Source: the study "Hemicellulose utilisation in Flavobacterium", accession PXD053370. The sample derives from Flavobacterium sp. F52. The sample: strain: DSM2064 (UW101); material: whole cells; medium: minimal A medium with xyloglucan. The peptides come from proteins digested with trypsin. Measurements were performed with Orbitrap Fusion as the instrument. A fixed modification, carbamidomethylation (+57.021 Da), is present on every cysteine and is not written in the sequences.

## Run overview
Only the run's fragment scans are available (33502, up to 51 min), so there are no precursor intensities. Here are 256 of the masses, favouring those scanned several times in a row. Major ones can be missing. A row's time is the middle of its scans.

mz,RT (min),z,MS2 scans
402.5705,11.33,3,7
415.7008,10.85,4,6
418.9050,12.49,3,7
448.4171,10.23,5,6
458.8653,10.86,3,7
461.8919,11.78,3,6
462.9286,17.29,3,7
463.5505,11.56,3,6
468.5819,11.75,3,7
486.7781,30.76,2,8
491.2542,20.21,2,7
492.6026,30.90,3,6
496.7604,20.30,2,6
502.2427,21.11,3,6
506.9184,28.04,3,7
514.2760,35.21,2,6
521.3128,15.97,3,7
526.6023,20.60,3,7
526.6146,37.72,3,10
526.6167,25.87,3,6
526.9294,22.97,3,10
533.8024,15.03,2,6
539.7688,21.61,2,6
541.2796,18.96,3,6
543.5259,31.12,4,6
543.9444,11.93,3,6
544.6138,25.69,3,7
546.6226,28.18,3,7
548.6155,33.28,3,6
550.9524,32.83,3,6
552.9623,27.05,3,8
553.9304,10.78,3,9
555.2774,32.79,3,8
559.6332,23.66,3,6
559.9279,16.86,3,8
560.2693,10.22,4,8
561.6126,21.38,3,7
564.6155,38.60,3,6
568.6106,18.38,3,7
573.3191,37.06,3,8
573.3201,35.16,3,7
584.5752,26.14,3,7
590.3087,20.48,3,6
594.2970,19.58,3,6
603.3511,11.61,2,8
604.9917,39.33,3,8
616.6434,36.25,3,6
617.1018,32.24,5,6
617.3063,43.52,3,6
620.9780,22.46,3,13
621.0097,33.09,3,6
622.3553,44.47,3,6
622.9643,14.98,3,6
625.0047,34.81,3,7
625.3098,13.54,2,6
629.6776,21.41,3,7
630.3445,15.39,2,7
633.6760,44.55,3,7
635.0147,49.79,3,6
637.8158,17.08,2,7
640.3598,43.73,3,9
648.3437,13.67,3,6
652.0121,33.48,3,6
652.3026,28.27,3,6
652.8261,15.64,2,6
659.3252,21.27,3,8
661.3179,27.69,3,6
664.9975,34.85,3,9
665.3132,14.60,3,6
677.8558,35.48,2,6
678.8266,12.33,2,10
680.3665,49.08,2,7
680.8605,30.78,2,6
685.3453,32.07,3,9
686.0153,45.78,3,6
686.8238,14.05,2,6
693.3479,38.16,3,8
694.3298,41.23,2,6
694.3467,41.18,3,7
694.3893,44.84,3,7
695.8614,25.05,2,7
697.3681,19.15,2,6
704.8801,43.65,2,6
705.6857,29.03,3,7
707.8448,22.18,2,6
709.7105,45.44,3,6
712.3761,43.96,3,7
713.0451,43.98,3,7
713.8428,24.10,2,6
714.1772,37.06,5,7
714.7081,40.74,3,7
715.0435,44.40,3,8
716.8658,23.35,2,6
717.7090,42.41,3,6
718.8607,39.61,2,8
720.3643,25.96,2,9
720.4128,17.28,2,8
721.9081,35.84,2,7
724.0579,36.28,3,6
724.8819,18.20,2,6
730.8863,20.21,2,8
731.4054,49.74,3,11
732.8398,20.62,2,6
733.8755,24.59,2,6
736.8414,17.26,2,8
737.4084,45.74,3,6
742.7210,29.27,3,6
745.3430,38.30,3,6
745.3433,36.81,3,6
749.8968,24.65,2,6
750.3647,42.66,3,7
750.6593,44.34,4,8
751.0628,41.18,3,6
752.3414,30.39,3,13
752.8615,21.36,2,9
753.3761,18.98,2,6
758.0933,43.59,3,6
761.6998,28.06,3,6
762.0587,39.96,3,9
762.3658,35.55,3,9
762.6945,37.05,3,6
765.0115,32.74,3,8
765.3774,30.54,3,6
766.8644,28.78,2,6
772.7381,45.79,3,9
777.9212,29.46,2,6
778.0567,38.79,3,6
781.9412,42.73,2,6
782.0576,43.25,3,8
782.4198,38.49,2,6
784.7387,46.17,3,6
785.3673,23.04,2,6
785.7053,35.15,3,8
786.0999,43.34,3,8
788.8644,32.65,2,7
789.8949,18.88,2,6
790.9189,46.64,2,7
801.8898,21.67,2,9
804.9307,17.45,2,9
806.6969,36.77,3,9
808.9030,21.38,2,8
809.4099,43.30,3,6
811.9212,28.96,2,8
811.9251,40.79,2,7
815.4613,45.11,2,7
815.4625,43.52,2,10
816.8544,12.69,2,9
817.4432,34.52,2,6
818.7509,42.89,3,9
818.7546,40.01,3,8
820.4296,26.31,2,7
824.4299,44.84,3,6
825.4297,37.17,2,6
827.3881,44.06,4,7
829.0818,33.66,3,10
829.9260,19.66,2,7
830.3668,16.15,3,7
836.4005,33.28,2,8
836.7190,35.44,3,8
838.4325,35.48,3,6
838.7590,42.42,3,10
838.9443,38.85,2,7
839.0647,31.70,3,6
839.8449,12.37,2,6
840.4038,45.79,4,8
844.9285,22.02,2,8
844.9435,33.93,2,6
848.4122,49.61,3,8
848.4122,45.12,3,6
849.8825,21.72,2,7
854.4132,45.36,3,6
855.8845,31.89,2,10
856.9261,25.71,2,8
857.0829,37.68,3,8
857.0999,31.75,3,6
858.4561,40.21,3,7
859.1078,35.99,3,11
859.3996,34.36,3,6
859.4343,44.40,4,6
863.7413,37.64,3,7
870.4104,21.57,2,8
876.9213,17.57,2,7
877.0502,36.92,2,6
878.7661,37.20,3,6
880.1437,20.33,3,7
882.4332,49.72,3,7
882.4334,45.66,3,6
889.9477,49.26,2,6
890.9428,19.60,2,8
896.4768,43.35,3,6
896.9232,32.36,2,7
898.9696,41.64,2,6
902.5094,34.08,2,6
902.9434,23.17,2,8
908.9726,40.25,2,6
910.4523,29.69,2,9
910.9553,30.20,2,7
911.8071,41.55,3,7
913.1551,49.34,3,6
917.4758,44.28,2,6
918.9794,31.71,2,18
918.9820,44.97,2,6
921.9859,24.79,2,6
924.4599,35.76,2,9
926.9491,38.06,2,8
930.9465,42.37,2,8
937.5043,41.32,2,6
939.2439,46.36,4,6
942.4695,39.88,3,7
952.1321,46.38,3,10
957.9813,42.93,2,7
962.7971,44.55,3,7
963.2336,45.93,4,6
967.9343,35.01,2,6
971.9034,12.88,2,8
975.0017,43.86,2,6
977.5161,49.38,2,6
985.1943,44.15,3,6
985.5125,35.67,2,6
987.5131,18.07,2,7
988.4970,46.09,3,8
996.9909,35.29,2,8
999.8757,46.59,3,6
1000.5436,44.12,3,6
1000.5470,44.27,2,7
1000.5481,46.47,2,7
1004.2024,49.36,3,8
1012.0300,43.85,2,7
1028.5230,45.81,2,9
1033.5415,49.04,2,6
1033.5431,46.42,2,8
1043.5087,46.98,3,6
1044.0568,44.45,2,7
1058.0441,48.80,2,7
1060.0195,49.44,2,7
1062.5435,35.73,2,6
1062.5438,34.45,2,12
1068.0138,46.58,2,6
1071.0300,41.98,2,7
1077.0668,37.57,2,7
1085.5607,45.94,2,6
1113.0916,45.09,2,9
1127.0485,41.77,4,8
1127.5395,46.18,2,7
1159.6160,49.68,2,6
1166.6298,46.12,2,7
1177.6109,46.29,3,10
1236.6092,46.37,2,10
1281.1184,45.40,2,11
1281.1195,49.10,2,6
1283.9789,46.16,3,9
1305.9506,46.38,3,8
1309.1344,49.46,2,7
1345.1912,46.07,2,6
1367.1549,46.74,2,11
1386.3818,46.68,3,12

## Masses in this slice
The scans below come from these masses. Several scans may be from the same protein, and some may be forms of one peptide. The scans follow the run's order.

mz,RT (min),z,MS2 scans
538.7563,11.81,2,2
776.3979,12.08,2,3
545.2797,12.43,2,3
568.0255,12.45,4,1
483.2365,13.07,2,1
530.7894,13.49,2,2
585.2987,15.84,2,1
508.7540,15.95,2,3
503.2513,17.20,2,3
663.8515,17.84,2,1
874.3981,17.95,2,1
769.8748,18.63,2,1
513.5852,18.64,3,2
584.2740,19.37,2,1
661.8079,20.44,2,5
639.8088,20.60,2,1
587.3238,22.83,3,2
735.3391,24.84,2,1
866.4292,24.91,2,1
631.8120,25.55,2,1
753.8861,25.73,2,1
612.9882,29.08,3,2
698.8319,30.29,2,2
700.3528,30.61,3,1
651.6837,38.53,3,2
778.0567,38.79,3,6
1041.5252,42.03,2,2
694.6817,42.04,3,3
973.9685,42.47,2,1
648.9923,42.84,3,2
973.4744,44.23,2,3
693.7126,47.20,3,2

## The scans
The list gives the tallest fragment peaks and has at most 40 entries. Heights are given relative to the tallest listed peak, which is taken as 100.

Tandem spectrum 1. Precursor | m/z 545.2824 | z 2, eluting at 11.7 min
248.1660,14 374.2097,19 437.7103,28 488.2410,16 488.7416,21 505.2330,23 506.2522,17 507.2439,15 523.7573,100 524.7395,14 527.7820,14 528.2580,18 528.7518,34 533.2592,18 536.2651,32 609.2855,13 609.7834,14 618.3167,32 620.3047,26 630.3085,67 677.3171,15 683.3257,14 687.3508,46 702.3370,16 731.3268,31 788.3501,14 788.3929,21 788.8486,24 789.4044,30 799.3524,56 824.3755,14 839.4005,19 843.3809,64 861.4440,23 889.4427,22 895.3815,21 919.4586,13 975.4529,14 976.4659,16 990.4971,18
Match: VTTTGGGNNLR (85%)
Assignments: 687.35 y7, 788.39 y8, 889.44 y9, 990.50 y10

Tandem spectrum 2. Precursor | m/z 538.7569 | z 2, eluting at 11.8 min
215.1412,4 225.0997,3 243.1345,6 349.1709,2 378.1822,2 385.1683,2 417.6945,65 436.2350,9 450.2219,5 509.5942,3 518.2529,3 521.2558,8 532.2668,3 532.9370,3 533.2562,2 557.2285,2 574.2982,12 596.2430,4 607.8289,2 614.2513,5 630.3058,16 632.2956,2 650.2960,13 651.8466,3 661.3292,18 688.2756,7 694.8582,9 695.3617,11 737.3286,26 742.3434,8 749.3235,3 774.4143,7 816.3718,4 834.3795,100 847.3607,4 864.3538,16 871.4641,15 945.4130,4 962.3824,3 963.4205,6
Match: IEPSEATSDK (99%)
Assignments: 215.14 a2, 243.13 b2, 349.17 y3, 385.17 PSEA internal, 417.69 y8++, 450.22 y4, 521.26 y5, 632.30 y6-H2O, 650.30 y6, 737.33 y7, 816.37 y8-H2O, 834.38 y8, 945.41 y9-H2O, 963.42 y9

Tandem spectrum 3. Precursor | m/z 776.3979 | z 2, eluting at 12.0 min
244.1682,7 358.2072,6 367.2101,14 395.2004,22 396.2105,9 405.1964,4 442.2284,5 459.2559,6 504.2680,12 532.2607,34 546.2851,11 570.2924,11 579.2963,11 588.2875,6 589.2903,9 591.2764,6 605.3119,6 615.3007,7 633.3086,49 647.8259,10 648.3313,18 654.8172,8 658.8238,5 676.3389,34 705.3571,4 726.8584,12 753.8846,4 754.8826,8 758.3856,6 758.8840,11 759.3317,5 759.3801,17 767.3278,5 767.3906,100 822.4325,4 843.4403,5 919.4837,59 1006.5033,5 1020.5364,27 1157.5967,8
Match: VTGHHTPLYSTNPK (99%)
Assignments: 244.17 y2, 358.21 y3, 367.21 a4, 395.20 b4, 442.23 y4-NH3, 459.26 y4, 504.27 a5, 532.26 b5, 546.29 y5, 570.29 y10-H2O++, 579.30 y10++, 605.31 a6, 615.30 b6-H2O, 633.31 b6, 647.83 y11++, 654.82 b12++, 676.34 y12++, 726.86 y13++, 767.39 prec-H2O++, 822.43 y7, 843.44 b8, 919.48 y8, 1006.50 b9, 1020.54 y9, 1157.60 y10

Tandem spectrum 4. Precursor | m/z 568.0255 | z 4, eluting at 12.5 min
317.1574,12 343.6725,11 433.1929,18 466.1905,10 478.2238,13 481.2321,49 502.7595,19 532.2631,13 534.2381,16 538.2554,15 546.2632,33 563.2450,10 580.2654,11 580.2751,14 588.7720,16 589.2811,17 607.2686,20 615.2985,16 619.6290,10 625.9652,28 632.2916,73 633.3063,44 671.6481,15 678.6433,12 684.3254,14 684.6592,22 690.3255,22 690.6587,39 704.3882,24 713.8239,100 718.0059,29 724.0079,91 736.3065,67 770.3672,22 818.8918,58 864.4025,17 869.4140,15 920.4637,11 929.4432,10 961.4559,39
Relative to scan 3, the neutral mass is about 717.29 Da heavier. Recurring here: scan 3's b5 and b6. Moved by the same mass: that scan's y2 to 961.46 (y8 here).
Match: VTGHHTPLYSTNPKEESTDR (99%)
Assignments: 317.16 b6++, 433.19 TGHH internal, 466.19 YSTN internal, 478.22 y4, 481.23 y8++, 532.26 b5, 538.26 y9++, 546.26 y14+++, 580.27 y10-NH3++, 588.77 y10++, 607.27 y5, 615.30 b6-H2O, 632.29 y11++, 633.31 b6, 690.33 y18+++, 690.66 y18+++ 13C, 713.82 y12++, 724.01 y19+++, 736.31 y6, 770.37 y13++, 818.89 y14++, 864.40 y7, 869.41 y15++, 961.46 y8

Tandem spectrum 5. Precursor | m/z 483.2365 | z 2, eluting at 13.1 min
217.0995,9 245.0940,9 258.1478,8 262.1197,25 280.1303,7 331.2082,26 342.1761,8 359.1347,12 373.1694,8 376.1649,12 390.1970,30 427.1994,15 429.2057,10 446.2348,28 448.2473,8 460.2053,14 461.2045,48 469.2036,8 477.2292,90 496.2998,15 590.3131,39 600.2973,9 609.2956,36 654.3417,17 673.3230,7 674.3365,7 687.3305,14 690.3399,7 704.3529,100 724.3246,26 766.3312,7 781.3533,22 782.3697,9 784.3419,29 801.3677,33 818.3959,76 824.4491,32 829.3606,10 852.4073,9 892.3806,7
Match: FNNLSNEK (99%)
Assignments: 245.09 b2-NH3, 258.15 y2-H2O, 262.12 b2, 342.18 NNL internal, 359.13 b3-NH3, 373.17 y3-NH3, 376.16 b3, 390.20 y3, 429.21 NNLS internal, 460.21 y4-NH3, 477.23 y4, 590.31 y5, 687.33 y6-NH3, 704.35 y6, 818.40 y7

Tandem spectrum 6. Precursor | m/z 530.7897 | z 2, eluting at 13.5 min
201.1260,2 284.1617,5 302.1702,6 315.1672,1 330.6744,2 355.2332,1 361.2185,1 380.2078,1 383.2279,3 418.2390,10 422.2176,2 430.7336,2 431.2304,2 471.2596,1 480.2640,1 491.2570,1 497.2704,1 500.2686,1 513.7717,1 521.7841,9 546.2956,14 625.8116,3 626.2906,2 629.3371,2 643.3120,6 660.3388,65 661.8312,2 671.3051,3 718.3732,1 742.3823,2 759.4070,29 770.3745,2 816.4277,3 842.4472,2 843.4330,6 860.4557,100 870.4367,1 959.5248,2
Match: TVTVNQGSVR (99%)
Assignments: 201.13 b2, 284.16 b3-H2O, 302.17 b3, 315.17 TVN internal, 330.67 y6++, 361.22 y3, 380.21 y7++, 383.23 b4-H2O, 418.24 y4, 422.22 y8-NH3++, 430.73 y8++, 471.26 y9-H2O++, 480.26 y9++, 497.27 b5-H2O, 521.78 prec-H2O++, 546.30 y5, 643.31 y6-NH3, 660.34 y6, 742.38 y7-NH3, 759.41 y7, 770.37 b8-NH3, 842.45 y8-H2O, 843.43 y8-NH3, 860.46 y8, 959.52 y9

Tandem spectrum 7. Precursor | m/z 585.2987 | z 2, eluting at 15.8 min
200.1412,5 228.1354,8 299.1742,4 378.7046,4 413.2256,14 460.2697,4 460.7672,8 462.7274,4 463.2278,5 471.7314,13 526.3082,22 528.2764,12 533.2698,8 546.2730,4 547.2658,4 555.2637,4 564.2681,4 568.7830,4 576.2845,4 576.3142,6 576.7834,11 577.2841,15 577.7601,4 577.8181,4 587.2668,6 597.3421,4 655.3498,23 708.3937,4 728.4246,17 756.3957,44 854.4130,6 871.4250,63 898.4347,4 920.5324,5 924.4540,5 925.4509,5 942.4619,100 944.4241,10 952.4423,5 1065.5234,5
Match: NLADTEITHR (99%)
Assignments: 200.14 a2, 228.14 b2, 299.17 b3, 378.70 y6++, 413.23 y3, 462.73 y8-H2O++, 463.23 y8-NH3++, 471.73 y8++, 526.31 y4, 528.28 y9++, 576.28 prec-H2O++, 576.78 prec-NH3++, 577.28 prec-NH3++ 13C, 655.35 y5, 756.40 y6, 871.43 y7, 924.45 y8-H2O, 925.45 y8-H2O 13C, 942.46 y8

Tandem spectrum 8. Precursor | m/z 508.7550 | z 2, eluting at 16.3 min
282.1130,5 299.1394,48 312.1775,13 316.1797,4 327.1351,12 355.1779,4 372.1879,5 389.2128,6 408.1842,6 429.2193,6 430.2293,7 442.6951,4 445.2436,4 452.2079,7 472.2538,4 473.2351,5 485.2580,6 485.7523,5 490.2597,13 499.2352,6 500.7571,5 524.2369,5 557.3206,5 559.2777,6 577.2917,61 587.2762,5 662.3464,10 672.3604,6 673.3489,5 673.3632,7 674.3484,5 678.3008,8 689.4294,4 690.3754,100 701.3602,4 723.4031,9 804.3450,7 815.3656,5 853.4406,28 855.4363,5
Match: YYLSTQNK (99%)
Assignments: 299.14 a2, 327.14 b2, 372.19 y3-NH3, 389.21 y3, 430.23 LSTQ internal, 472.25 y4-H2O, 473.24 y4-NH3, 490.26 y4, 559.28 y5-H2O, 577.29 y5, 672.36 y6-H2O, 673.35 y6-NH3, 690.38 y6, 853.44 y7

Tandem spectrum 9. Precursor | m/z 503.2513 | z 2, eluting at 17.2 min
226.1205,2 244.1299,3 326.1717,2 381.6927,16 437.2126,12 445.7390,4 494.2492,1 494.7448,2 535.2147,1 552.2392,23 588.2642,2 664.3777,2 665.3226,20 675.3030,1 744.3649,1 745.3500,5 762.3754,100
Match: DKPIDFDR (99%)
Assignments: 226.12 b2-H2O, 244.13 b2, 326.17 PID internal, 381.69 y6++, 437.21 y3, 445.74 y7++, 494.25 prec-H2O++, 535.21 y4-NH3, 552.24 y4, 588.26 PIDFD internal, 665.32 y5, 744.36 y6-H2O, 745.35 y6-NH3, 762.38 y6

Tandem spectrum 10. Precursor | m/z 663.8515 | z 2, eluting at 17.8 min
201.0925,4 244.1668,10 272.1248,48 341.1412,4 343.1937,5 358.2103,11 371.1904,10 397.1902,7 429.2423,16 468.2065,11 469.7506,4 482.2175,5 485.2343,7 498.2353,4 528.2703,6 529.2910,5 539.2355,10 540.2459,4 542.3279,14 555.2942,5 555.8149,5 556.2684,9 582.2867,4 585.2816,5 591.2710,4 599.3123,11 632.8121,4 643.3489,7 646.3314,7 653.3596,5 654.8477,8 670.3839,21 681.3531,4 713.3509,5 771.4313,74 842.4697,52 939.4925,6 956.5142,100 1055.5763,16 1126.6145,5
Match: AEAVNATQIANPK (99%)
Assignments: 244.17 y2, 272.12 b3, 343.19 a4, 358.21 y3, 371.19 b4, 429.24 y4, 468.21 b5-NH3, 469.75 y9-H2O++, 485.23 b5, 539.24 b6-NH3, 542.33 y5, 555.29 y11-NH3++, 556.27 b6, 653.36 y6-NH3, 654.85 prec-H2O++, 670.38 y6, 771.43 y7, 842.47 y8, 939.49 y9-NH3, 956.51 y9, 1055.58 y10, 1126.61 y11

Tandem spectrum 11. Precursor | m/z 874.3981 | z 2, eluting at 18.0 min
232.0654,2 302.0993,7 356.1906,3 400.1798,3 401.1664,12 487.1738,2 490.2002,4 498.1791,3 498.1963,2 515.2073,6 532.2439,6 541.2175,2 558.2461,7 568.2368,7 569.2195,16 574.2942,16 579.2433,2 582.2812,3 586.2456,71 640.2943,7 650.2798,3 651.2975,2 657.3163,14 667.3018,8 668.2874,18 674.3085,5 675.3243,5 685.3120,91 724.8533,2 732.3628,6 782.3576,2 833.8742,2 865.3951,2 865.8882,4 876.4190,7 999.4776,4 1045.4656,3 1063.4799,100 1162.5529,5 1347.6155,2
Match: DDAVNAVPSM[Oxidation]GTPTGGSR (90%)
Assignments: 302.10 b3, 356.19 AVNA internal, 400.18 DAVN internal, 401.17 b4, 498.18 b5-NH3, 515.21 b5, 532.24 y11++, 558.25 a6, 568.24 b6-H2O, 569.22 b6-NH3, 574.29 y6, 586.25 b6, 657.32 a7, 667.30 b7-H2O, 668.29 b7-NH3, 674.31 y14++, 685.31 b7, 732.36 y8, 782.36 b8, 865.40 prec-H2O++, 865.89 prec-NH3++, 999.48 y11-CH4SO, 1045.47 y11-H2O, 1063.48 y11, 1162.55 y12, 1347.62 y14

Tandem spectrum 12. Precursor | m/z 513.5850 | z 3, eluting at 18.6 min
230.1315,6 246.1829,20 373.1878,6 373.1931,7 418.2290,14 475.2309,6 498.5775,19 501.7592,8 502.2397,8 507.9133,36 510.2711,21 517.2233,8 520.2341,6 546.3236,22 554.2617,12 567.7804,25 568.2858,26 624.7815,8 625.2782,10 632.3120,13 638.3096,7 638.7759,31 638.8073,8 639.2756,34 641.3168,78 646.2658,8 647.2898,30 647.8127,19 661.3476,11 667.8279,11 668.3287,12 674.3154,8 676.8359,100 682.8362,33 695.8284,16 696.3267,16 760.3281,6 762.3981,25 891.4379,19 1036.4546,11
Match: WAFDKETDKGDVK (99%)
Assignments: 230.13 a2, 246.18 y2, 373.19 y7-NH3++, 418.23 y4, 501.76 y9-NH3++, 507.91 prec-NH3+++, 510.27 y9++, 546.32 y5, 567.78 y10++, 568.29 y10++ 13C, 632.31 y11-H2O++, 638.78 b11-NH3++, 639.28 b11-NH3++ 13C, 641.32 y11++, 647.29 b11++, 661.35 y6, 667.83 y12-H2O++, 668.33 y12-NH3++, 676.84 y12++, 760.33 b6-NH3, 762.40 y7, 891.44 y8

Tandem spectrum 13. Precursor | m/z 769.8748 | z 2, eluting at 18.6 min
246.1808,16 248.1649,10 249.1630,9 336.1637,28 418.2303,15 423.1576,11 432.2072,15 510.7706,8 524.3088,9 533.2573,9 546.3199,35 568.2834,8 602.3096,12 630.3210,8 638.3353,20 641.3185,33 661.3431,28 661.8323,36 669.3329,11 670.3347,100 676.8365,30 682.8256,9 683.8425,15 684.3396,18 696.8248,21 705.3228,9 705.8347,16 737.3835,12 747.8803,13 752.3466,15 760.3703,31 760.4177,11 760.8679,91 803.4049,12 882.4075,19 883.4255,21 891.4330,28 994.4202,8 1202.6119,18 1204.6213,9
Same neutral mass as scan 12, in a different charge state and at about the same time. The peaks in common include scan 12's y2, y4, y5, y6, y8, y11++ and y12++.
Match: WAFDKETDKGDVK (99%)
Assignments: 246.18 y2, 418.23 y4, 546.32 y5, 641.32 y11++, 661.34 y6, 676.84 y12++, 696.82 b12++, 760.87 prec-H2O++, 891.43 y8

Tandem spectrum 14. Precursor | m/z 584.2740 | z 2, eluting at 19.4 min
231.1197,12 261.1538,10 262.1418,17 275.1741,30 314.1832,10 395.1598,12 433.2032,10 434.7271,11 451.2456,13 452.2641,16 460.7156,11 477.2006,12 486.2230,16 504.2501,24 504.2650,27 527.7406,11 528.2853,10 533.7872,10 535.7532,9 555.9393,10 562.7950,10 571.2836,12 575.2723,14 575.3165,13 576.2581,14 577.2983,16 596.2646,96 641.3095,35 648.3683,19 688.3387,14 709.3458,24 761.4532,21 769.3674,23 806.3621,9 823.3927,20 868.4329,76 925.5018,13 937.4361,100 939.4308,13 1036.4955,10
Match: MVNNIYEER (99%)
Assignments: 231.12 b2, 433.20 y3, 460.72 y7-NH3++, 575.27 prec-H2O++, 596.26 y4, 709.35 y5, 806.36 y6-NH3, 823.39 y6, 937.44 y7, 1036.50 y8

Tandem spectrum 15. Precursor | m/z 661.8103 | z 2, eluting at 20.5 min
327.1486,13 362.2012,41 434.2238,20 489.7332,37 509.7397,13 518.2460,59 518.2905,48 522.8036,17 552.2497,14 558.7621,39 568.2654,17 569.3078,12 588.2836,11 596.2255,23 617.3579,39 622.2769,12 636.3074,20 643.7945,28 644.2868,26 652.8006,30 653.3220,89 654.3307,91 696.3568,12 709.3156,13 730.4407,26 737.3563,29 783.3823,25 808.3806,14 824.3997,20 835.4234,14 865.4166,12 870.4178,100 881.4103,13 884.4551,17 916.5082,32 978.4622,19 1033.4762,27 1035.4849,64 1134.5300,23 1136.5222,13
Match: WTGPGSTNSYPR (99%)
Assignments: 327.15 b3-H2O, 489.73 y9++, 518.25 y10++, 636.31 y5, 652.80 prec-H2O++, 737.36 y6, 881.41 y8, 978.46 y9, 1035.48 y10, 1136.52 y11

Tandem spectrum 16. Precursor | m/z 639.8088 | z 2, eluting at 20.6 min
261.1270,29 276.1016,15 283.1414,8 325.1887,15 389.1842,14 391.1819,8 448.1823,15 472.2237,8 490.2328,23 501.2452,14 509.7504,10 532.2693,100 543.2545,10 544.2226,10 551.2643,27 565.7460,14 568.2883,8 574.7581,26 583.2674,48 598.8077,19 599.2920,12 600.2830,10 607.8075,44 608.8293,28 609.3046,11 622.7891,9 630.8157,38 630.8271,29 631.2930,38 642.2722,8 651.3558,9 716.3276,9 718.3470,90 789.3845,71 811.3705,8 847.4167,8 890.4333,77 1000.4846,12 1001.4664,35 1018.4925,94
Match: LM[Oxidation]QTAWGDNVK (99%)
Assignments: 261.13 b2, 276.10 M[Oxidation]Q internal, 325.19 b3-CH4SO, 389.18 b3, 448.18 M[Oxidation]QTA internal, 472.22 b4-H2O, 490.23 b4, 509.75 y9++, 532.27 y5, 543.25 b5-H2O, 551.26 y10-CH4SO++, 574.76 y10-NH3++, 583.27 y10++, 607.81 prec-CH4SO++, 631.29 prec-NH3++, 718.35 y6, 789.38 y7, 890.43 y8, 1000.48 y9-H2O, 1001.47 y9-NH3, 1018.49 y9

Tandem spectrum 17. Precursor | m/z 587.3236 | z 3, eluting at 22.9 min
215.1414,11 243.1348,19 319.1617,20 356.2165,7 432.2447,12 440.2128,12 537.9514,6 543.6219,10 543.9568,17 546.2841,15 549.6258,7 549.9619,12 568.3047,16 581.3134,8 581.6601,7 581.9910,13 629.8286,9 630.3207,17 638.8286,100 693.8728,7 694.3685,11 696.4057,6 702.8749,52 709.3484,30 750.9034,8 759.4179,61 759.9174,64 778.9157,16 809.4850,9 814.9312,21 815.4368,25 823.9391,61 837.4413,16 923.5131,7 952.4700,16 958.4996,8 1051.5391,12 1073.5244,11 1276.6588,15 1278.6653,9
Match: IEIKPQVDKYNIN[Deamidated]GK (98%)
Assignments: 215.14 a2, 243.13 b2, 319.16 y3, 356.22 b3, 432.24 y4, 440.21 PQVD internal, 546.28 y5, 549.63 y14+++, 549.96 y14+++ 13C, 568.30 PQVDK internal, 581.31 prec-H2O+++, 629.83 y11-H2O++, 630.32 y11-NH3++, 638.83 y11++, 693.87 y12-H2O++, 694.37 y12-NH3++, 702.87 y12++, 709.35 y6, 750.90 y13-NH3++, 759.42 y13++, 759.92 y13++ 13C, 778.92 b13++, 814.93 y14-H2O++, 815.44 y14-H2O++ 13C, 823.94 y14++, 837.44 y7, 923.51 b8, 952.47 y8, 1051.54 y9, 1276.66 y11

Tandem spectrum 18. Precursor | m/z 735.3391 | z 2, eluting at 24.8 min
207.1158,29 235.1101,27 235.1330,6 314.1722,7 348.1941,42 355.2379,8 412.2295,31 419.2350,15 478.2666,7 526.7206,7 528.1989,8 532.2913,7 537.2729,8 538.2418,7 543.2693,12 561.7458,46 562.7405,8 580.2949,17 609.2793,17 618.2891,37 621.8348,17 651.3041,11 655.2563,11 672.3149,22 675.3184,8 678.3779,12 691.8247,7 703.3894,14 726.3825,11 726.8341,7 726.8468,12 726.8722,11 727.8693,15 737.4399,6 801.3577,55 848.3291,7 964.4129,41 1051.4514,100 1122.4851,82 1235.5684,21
Match: SFIASYEEMHQK (99%)
Assignments: 207.12 a2, 235.11 b2, 348.19 b3, 412.23 y3, 419.24 b4, 543.27 y4, 561.75 y9++, 609.28 y10-H2O++, 618.29 y10++, 651.30 b6-H2O, 672.31 y5, 691.82 y11++, 726.83 prec-NH3++, 801.36 y6, 964.41 y7, 1051.45 y8, 1122.49 y9, 1235.57 y10

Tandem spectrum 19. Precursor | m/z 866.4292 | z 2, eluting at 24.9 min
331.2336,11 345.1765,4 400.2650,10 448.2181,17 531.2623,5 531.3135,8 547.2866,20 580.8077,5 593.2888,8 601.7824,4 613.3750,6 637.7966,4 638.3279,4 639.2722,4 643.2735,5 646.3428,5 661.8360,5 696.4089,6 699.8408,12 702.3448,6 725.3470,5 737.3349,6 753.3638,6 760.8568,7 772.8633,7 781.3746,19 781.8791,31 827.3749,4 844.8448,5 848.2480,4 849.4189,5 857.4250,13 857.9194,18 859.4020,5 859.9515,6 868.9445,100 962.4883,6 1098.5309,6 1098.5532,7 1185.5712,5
Match: AVYNVSHSDIDAEALK (99%)
Assignments: 331.23 y3, 448.22 b4, 531.31 y5, 547.29 b5, 593.29 y11++, 646.34 y6, 699.84 y13++, 753.36 b7-H2O, 772.86 y14-NH3++, 781.37 y14++, 781.88 y14++ 13C, 857.43 prec-H2O++, 857.92 prec-NH3++, 1185.57 y11

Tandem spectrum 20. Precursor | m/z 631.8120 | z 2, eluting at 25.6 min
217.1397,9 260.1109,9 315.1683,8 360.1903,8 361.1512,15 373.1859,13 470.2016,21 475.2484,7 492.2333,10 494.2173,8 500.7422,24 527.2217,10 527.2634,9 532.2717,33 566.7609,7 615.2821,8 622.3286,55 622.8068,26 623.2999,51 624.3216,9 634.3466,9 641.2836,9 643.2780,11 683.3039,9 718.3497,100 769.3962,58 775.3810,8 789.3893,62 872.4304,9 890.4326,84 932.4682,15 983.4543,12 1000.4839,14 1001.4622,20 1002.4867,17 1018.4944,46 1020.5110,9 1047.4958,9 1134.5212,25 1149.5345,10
Against scan 16, the neutral mass is about 15.99 Da lighter. Shared peaks include that scan's y5, y6, y7, y8 and y9. Moved by the same mass: scan 16's b3 to 373.19.
Match: LMQTAWGDNVK (99%)
Assignments: 217.14 a2, 361.15 MQT internal, 373.19 b3, 475.25 y4, 500.74 y9-H2O++, 527.26 b5-H2O, 532.27 y5, 566.76 y10-NH3++, 622.81 prec-H2O++, 623.30 prec-NH3++, 718.35 y6, 789.39 y7, 872.43 y8-H2O, 890.43 y8, 1000.48 y9-H2O, 1001.46 y9-NH3, 1018.49 y9, 1149.53 y10

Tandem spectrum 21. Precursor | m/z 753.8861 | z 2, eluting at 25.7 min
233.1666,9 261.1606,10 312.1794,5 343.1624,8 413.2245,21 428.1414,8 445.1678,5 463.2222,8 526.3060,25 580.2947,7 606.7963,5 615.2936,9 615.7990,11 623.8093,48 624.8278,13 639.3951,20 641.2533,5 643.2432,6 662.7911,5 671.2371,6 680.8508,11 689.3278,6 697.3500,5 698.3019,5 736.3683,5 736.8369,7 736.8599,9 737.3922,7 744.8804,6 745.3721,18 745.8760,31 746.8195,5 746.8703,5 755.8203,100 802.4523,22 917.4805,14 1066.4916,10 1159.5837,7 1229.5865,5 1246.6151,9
Match: FISNQDYIITHR (99%)
Assignments: 233.17 a2, 261.16 b2, 312.18 y2, 413.22 y3, 445.17 SNQD internal, 526.31 y4, 580.29 y9++, 615.29 y10-NH3++, 615.80 y10-NH3++ 13C, 623.81 y10++, 639.40 y5, 744.88 prec-H2O++, 745.37 prec-NH3++, 745.88 prec-NH3++ 13C, 802.45 y6, 917.48 y7, 1159.58 y9, 1229.59 y10-NH3, 1246.62 y10

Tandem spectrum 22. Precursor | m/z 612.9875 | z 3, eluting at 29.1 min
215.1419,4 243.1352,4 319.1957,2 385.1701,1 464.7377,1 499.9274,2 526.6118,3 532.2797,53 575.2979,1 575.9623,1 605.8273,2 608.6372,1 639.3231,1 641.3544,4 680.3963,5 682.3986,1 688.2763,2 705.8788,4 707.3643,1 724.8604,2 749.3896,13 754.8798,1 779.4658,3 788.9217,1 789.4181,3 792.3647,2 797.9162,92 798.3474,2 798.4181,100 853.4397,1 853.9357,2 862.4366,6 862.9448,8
Match: IEPSEATSDKVFTLATK (99%)
Assignments: 215.14 a2, 243.14 b2, 319.20 y3, 385.17 PSEA internal, 499.93 y14+++, 532.28 y15+++, 575.30 y16+++, 605.83 y11++, 641.35 y12++, 680.40 y6, 705.88 y13++, 749.39 y14++, 779.47 y7, 788.92 y15-H2O++, 797.92 y15++, 798.42 y15++ 13C, 853.44 y16-H2O++, 853.94 y16-NH3++, 862.44 y16++, 862.94 y16++ 13C

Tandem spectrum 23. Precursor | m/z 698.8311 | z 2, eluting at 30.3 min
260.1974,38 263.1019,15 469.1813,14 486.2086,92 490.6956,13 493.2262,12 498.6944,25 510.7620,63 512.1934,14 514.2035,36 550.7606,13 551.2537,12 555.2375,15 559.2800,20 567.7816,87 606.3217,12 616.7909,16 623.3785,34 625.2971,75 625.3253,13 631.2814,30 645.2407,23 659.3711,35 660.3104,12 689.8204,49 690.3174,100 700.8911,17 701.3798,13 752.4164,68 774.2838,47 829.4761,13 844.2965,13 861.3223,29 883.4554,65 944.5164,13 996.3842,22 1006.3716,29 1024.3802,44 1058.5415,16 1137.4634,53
Match: FDNHMESYLLK (99%)
Assignments: 260.20 y2, 263.10 b2, 486.21 a4, 493.23 ESYL internal, 510.76 y8++, 512.19 NHME internal, 514.20 b4, 567.78 y9++, 623.38 y5, 625.30 y10++, 645.24 b5, 689.82 prec-H2O++, 690.32 prec-NH3++, 752.42 y6, 774.28 b6, 844.30 b7-NH3, 861.32 b7, 883.46 y7, 996.38 a8, 1006.37 b8-H2O, 1024.38 b8, 1137.46 b9

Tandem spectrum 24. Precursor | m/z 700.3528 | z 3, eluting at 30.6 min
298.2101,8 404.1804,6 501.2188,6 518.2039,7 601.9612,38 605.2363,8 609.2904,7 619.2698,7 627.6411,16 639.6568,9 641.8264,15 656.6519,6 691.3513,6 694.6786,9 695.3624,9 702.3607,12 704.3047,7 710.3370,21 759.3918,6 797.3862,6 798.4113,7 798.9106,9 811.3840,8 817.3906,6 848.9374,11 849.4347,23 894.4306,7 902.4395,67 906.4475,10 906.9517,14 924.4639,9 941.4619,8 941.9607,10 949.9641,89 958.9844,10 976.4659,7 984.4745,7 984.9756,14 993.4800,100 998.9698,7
Match: LSSDTDVVKTELTTTMTEK (99%)
Assignments: 609.29 y5, 641.83 y11++, 694.68 prec-NH3+++, 695.36 b13++, 710.34 y6, 798.41 y14++, 798.91 y14++ 13C, 811.38 y7, 817.39 b8, 848.94 y15++, 906.45 y16++, 906.95 y16++ 13C, 924.46 y8, 949.96 y17++, 984.47 y18-H2O++, 984.98 y18-NH3++, 993.48 y18++

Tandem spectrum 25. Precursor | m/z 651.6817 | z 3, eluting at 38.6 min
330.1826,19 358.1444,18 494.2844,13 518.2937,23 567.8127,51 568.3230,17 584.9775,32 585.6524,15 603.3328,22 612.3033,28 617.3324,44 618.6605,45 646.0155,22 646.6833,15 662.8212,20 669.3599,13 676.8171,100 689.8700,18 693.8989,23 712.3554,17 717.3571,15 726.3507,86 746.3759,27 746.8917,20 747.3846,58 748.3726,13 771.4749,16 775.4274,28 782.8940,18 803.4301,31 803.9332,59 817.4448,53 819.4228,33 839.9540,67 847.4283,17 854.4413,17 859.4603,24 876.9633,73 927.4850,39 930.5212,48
Match: VTFIDKDFKIEPMELK (99%)
Assignments: 330.18 b3-H2O, 358.14 EPM internal, 494.28 y8++, 518.29 FKIE internal, 567.81 y9++, 584.98 y14+++, 617.33 y5, 618.66 y15+++, 646.02 prec-NH3+++, 746.38 y6, 746.89 y12++, 803.43 y13++, 803.93 y13++ 13C, 819.42 b7, 847.43 b14++, 859.46 y7, 876.96 y14++, 927.49 y15++

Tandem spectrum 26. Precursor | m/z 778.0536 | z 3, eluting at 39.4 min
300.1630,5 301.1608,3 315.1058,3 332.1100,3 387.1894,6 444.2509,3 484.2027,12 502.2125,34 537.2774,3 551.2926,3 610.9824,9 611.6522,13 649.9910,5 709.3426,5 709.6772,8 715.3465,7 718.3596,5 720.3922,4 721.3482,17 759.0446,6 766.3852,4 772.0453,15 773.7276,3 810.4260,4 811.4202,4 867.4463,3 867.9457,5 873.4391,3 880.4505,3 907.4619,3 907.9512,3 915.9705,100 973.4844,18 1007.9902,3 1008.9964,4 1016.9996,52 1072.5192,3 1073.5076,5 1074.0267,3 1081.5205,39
Match: GLESDPNGTTFILNWDKPAEK (90%)
Assignments: 332.11 ESD internal, 387.19 b4, 484.20 b5-H2O, 502.21 b5, 721.35 y19+++, 759.04 y20+++, 772.05 prec-H2O+++, 810.43 y14++, 867.45 y15++, 867.95 y15++ 13C, 873.44 y7, 907.46 y16-NH3++, 915.97 y16++, 973.48 y17++, 1007.99 y18-H2O++, 1017.00 y18++, 1072.52 y19-H2O++, 1081.52 y19++

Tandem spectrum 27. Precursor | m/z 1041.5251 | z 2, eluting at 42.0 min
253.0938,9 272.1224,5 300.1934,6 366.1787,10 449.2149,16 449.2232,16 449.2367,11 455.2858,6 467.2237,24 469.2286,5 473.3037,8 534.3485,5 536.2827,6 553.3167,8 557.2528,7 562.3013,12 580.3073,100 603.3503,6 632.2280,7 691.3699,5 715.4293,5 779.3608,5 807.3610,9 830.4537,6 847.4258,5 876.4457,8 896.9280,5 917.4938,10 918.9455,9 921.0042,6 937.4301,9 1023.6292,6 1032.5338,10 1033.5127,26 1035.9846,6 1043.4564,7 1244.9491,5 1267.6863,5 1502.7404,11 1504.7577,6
Match: HDLTLPEMEVSDIENIVK (99%)
Assignments: 253.09 b2, 366.18 b3, 449.21 b4-H2O, 467.22 b4, 473.30 y4, 562.30 b5-H2O, 580.31 b5, 715.43 y6, 830.45 y7, 917.49 y8, 918.95 b16++, 937.43 b8, 1032.53 prec-H2O++, 1502.74 y13

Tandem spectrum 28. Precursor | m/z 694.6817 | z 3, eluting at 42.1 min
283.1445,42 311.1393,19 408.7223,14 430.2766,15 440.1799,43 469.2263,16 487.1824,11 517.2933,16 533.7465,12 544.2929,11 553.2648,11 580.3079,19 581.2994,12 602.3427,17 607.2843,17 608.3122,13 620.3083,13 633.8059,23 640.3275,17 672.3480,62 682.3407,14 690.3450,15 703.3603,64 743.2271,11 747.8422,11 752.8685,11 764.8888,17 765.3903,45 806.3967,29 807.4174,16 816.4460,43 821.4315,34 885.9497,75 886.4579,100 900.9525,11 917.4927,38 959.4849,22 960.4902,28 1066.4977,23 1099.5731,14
Match: YFEIWKDPWIDAEIQK with an M+1 precursor (90%)
Assignments: 283.14 a2, 311.14 b2, 408.72 y7++, 440.18 b3, 517.29 y4, 553.26 b4, 703.36 y6, 764.89 y12++, 765.39 y12++ 13C, 816.45 y7, 821.43 y13++, 885.95 y14++, 886.46 y14++ 13C, 959.48 y15++, 1099.57 y9

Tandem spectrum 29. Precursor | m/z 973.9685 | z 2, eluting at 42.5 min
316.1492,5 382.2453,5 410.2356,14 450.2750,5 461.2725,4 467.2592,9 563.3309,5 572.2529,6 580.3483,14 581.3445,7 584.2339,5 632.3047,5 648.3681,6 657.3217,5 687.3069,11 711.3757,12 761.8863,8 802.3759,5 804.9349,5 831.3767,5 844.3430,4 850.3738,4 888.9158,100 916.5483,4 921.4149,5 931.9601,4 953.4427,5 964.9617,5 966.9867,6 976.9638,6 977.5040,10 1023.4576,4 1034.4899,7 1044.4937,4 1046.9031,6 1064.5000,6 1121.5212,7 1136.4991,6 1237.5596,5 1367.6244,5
Match: GLPAAGLMN[Deamidated]SLAYFDSYR (98%)
Assignments: 316.15 N[Deamidated]SL internal, 382.25 a5, 410.24 b5, 467.26 b6, 580.35 b7, 687.31 y5, 711.38 b8, 831.38 y15-H2O++, 850.37 y6, 888.92 y16++, 921.41 y7, 964.96 prec-H2O++, 1034.49 y8, 1121.52 y9

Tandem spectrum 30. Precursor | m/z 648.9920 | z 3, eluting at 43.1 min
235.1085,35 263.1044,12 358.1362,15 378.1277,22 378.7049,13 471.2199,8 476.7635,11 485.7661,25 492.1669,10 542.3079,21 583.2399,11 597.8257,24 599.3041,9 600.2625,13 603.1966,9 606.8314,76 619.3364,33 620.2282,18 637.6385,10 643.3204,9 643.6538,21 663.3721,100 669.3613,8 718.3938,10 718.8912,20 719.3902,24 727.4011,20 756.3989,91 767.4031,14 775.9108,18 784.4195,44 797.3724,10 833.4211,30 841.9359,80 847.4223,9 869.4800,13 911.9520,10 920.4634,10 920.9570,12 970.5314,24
Match: DFDNQLEITIHTLETR (99%)
Assignments: 235.11 a2, 263.10 b2, 358.14 DNQ internal, 378.13 b3, 378.70 y6++, 471.22 DNQL internal, 476.76 y8-H2O++, 485.77 y8++, 492.17 b4, 542.31 y9++, 597.83 y10-H2O++, 603.20 b5-NH3, 606.83 y10++, 619.34 y5, 620.23 b5, 643.32 prec-NH3+++, 663.37 y11++, 718.39 y12-H2O++, 718.89 y12-NH3++, 719.39 y12-NH3++ 13C, 727.40 y12++, 756.40 y6, 775.91 y13-NH3++, 784.42 y13++, 833.42 y14-NH3++, 841.94 y14++, 869.48 y7, 970.53 y8

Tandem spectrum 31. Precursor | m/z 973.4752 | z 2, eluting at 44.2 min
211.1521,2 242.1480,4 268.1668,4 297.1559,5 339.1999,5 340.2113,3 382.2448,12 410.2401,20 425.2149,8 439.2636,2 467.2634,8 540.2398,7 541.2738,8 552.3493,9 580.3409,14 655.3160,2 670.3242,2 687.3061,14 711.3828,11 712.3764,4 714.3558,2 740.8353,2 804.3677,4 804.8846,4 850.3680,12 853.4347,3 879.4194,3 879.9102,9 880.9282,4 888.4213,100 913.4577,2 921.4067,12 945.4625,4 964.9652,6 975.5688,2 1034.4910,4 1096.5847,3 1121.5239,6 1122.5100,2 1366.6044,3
Against scan 29, the neutral mass is about 0.99 Da lighter. The peaks in common include that scan's b6, b7, b8, y5, y6, y7, y8 and y9. Shifted by that mass, divided by the ion's charge: scan 29's y16++ to 888.42.
Match: GLPAAGLMNSLAYFDSYR (99%)
Assignments: 242.15 AGL internal, 268.17 b3, 297.16 PAAG internal, 339.20 b4, 382.24 a5, 410.24 b5, 425.21 y3, 439.26 a6, 467.26 b6, 540.24 y4, 552.35 a7, 580.34 b7, 687.31 y5, 711.38 b8, 804.37 y14++, 850.37 y6, 879.42 y16-H2O++, 879.91 y16-NH3++, 888.42 y16++, 921.41 y7, 964.97 prec-NH3++, 1034.49 y8, 1096.58 b12, 1121.52 y9, 1366.60 y11

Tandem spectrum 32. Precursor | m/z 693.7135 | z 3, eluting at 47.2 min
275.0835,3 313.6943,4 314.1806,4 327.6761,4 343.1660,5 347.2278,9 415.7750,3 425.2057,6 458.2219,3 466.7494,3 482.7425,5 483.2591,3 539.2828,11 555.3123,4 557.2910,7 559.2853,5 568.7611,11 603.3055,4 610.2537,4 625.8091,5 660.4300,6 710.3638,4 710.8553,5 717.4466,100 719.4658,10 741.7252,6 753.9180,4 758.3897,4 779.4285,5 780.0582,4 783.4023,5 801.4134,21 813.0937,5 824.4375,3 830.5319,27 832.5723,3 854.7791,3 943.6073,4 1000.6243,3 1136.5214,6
Match: PVVSSSPFYDGLIGVLTSIK (90%)
Assignments: 347.23 y3, 415.78 y8++, 539.28 b6-H2O, 557.29 b6, 660.43 y6, 717.45 y7, 783.40 b8-H2O, 801.41 b8, 830.53 y8, 943.61 y9, 1000.62 y10, 1136.52 b11

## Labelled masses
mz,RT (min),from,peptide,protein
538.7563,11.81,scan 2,IEPSEATSDK,Periplasmic chaperone PpiD (A0A444W388)
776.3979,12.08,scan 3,VTGHHTPLYSTNPK,chitinase (A0A444W4X4)
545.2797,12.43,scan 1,VTTTGGGNNLR,-
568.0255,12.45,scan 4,VTGHHTPLYSTNPKEESTDR,chitinase (A0A444W4X4)
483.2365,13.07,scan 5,FNNLSNEK,-
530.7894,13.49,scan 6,TVTVNQGSVR,-
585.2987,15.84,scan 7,NLADTEITHR,-
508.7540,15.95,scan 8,YYLSTQNK,-
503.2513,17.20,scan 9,DKPIDFDR,-
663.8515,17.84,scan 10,AEAVNATQIANPK,-
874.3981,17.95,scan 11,DDAVNAVPSM[Oxidation]GTPTGGSR,-
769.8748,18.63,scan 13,WAFDKETDKGDVK,Periplasmic chaperone PpiD (A0A444W388)
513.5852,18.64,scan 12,WAFDKETDKGDVK,Periplasmic chaperone PpiD (A0A444W388)
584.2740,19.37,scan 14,MVNNIYEER,-
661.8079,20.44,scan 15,WTGPGSTNSYPR,-
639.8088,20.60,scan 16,LM[Oxidation]QTAWGDNVK,-
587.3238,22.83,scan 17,IEIKPQVDKYNIN[Deamidated]GK,-
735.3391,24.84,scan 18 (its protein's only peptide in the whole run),SFIASYEEMHQK,DUF3298 domain containing protein (A0A444W0J3) (rests on one peptide)
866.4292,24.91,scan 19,AVYNVSHSDIDAEALK,-
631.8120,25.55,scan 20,LMQTAWGDNVK,-
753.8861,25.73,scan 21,FISNQDYIITHR,-
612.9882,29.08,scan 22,IEPSEATSDKVFTLATK,Periplasmic chaperone PpiD (A0A444W388)
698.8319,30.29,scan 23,FDNHMESYLLK,-
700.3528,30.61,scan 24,LSSDTDVVKTELTTTMTEK,-
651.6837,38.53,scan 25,VTFIDKDFKIEPMELK,-
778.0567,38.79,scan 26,GLESDPNGTTFILNWDKPAEK,-
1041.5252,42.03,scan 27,HDLTLPEMEVSDIENIVK,-
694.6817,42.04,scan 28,YFEIWKDPWIDAEIQK with an M+1 precursor,-
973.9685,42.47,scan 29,GLPAAGLMN[Deamidated]SLAYFDSYR,-
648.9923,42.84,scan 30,DFDNQLEITIHTLETR,-
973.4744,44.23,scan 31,GLPAAGLMNSLAYFDSYR,-
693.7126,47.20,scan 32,PVVSSSPFYDGLIGVLTSIK,-

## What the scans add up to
- Scans 2, 12, 13 and 22: 3 peptides of Periplasmic chaperone PpiD (NU08_1019, A0A444W388, Flavobacterium anhuiense). These scans cover residues 461-477 and 523-535 of its 699 residues.
- Scans 3 and 4: 2 peptides of chitinase (NU08_0368, A0A444W4X4, Flavobacterium anhuiense). These scans cover residues 214-233 of its 364 residues.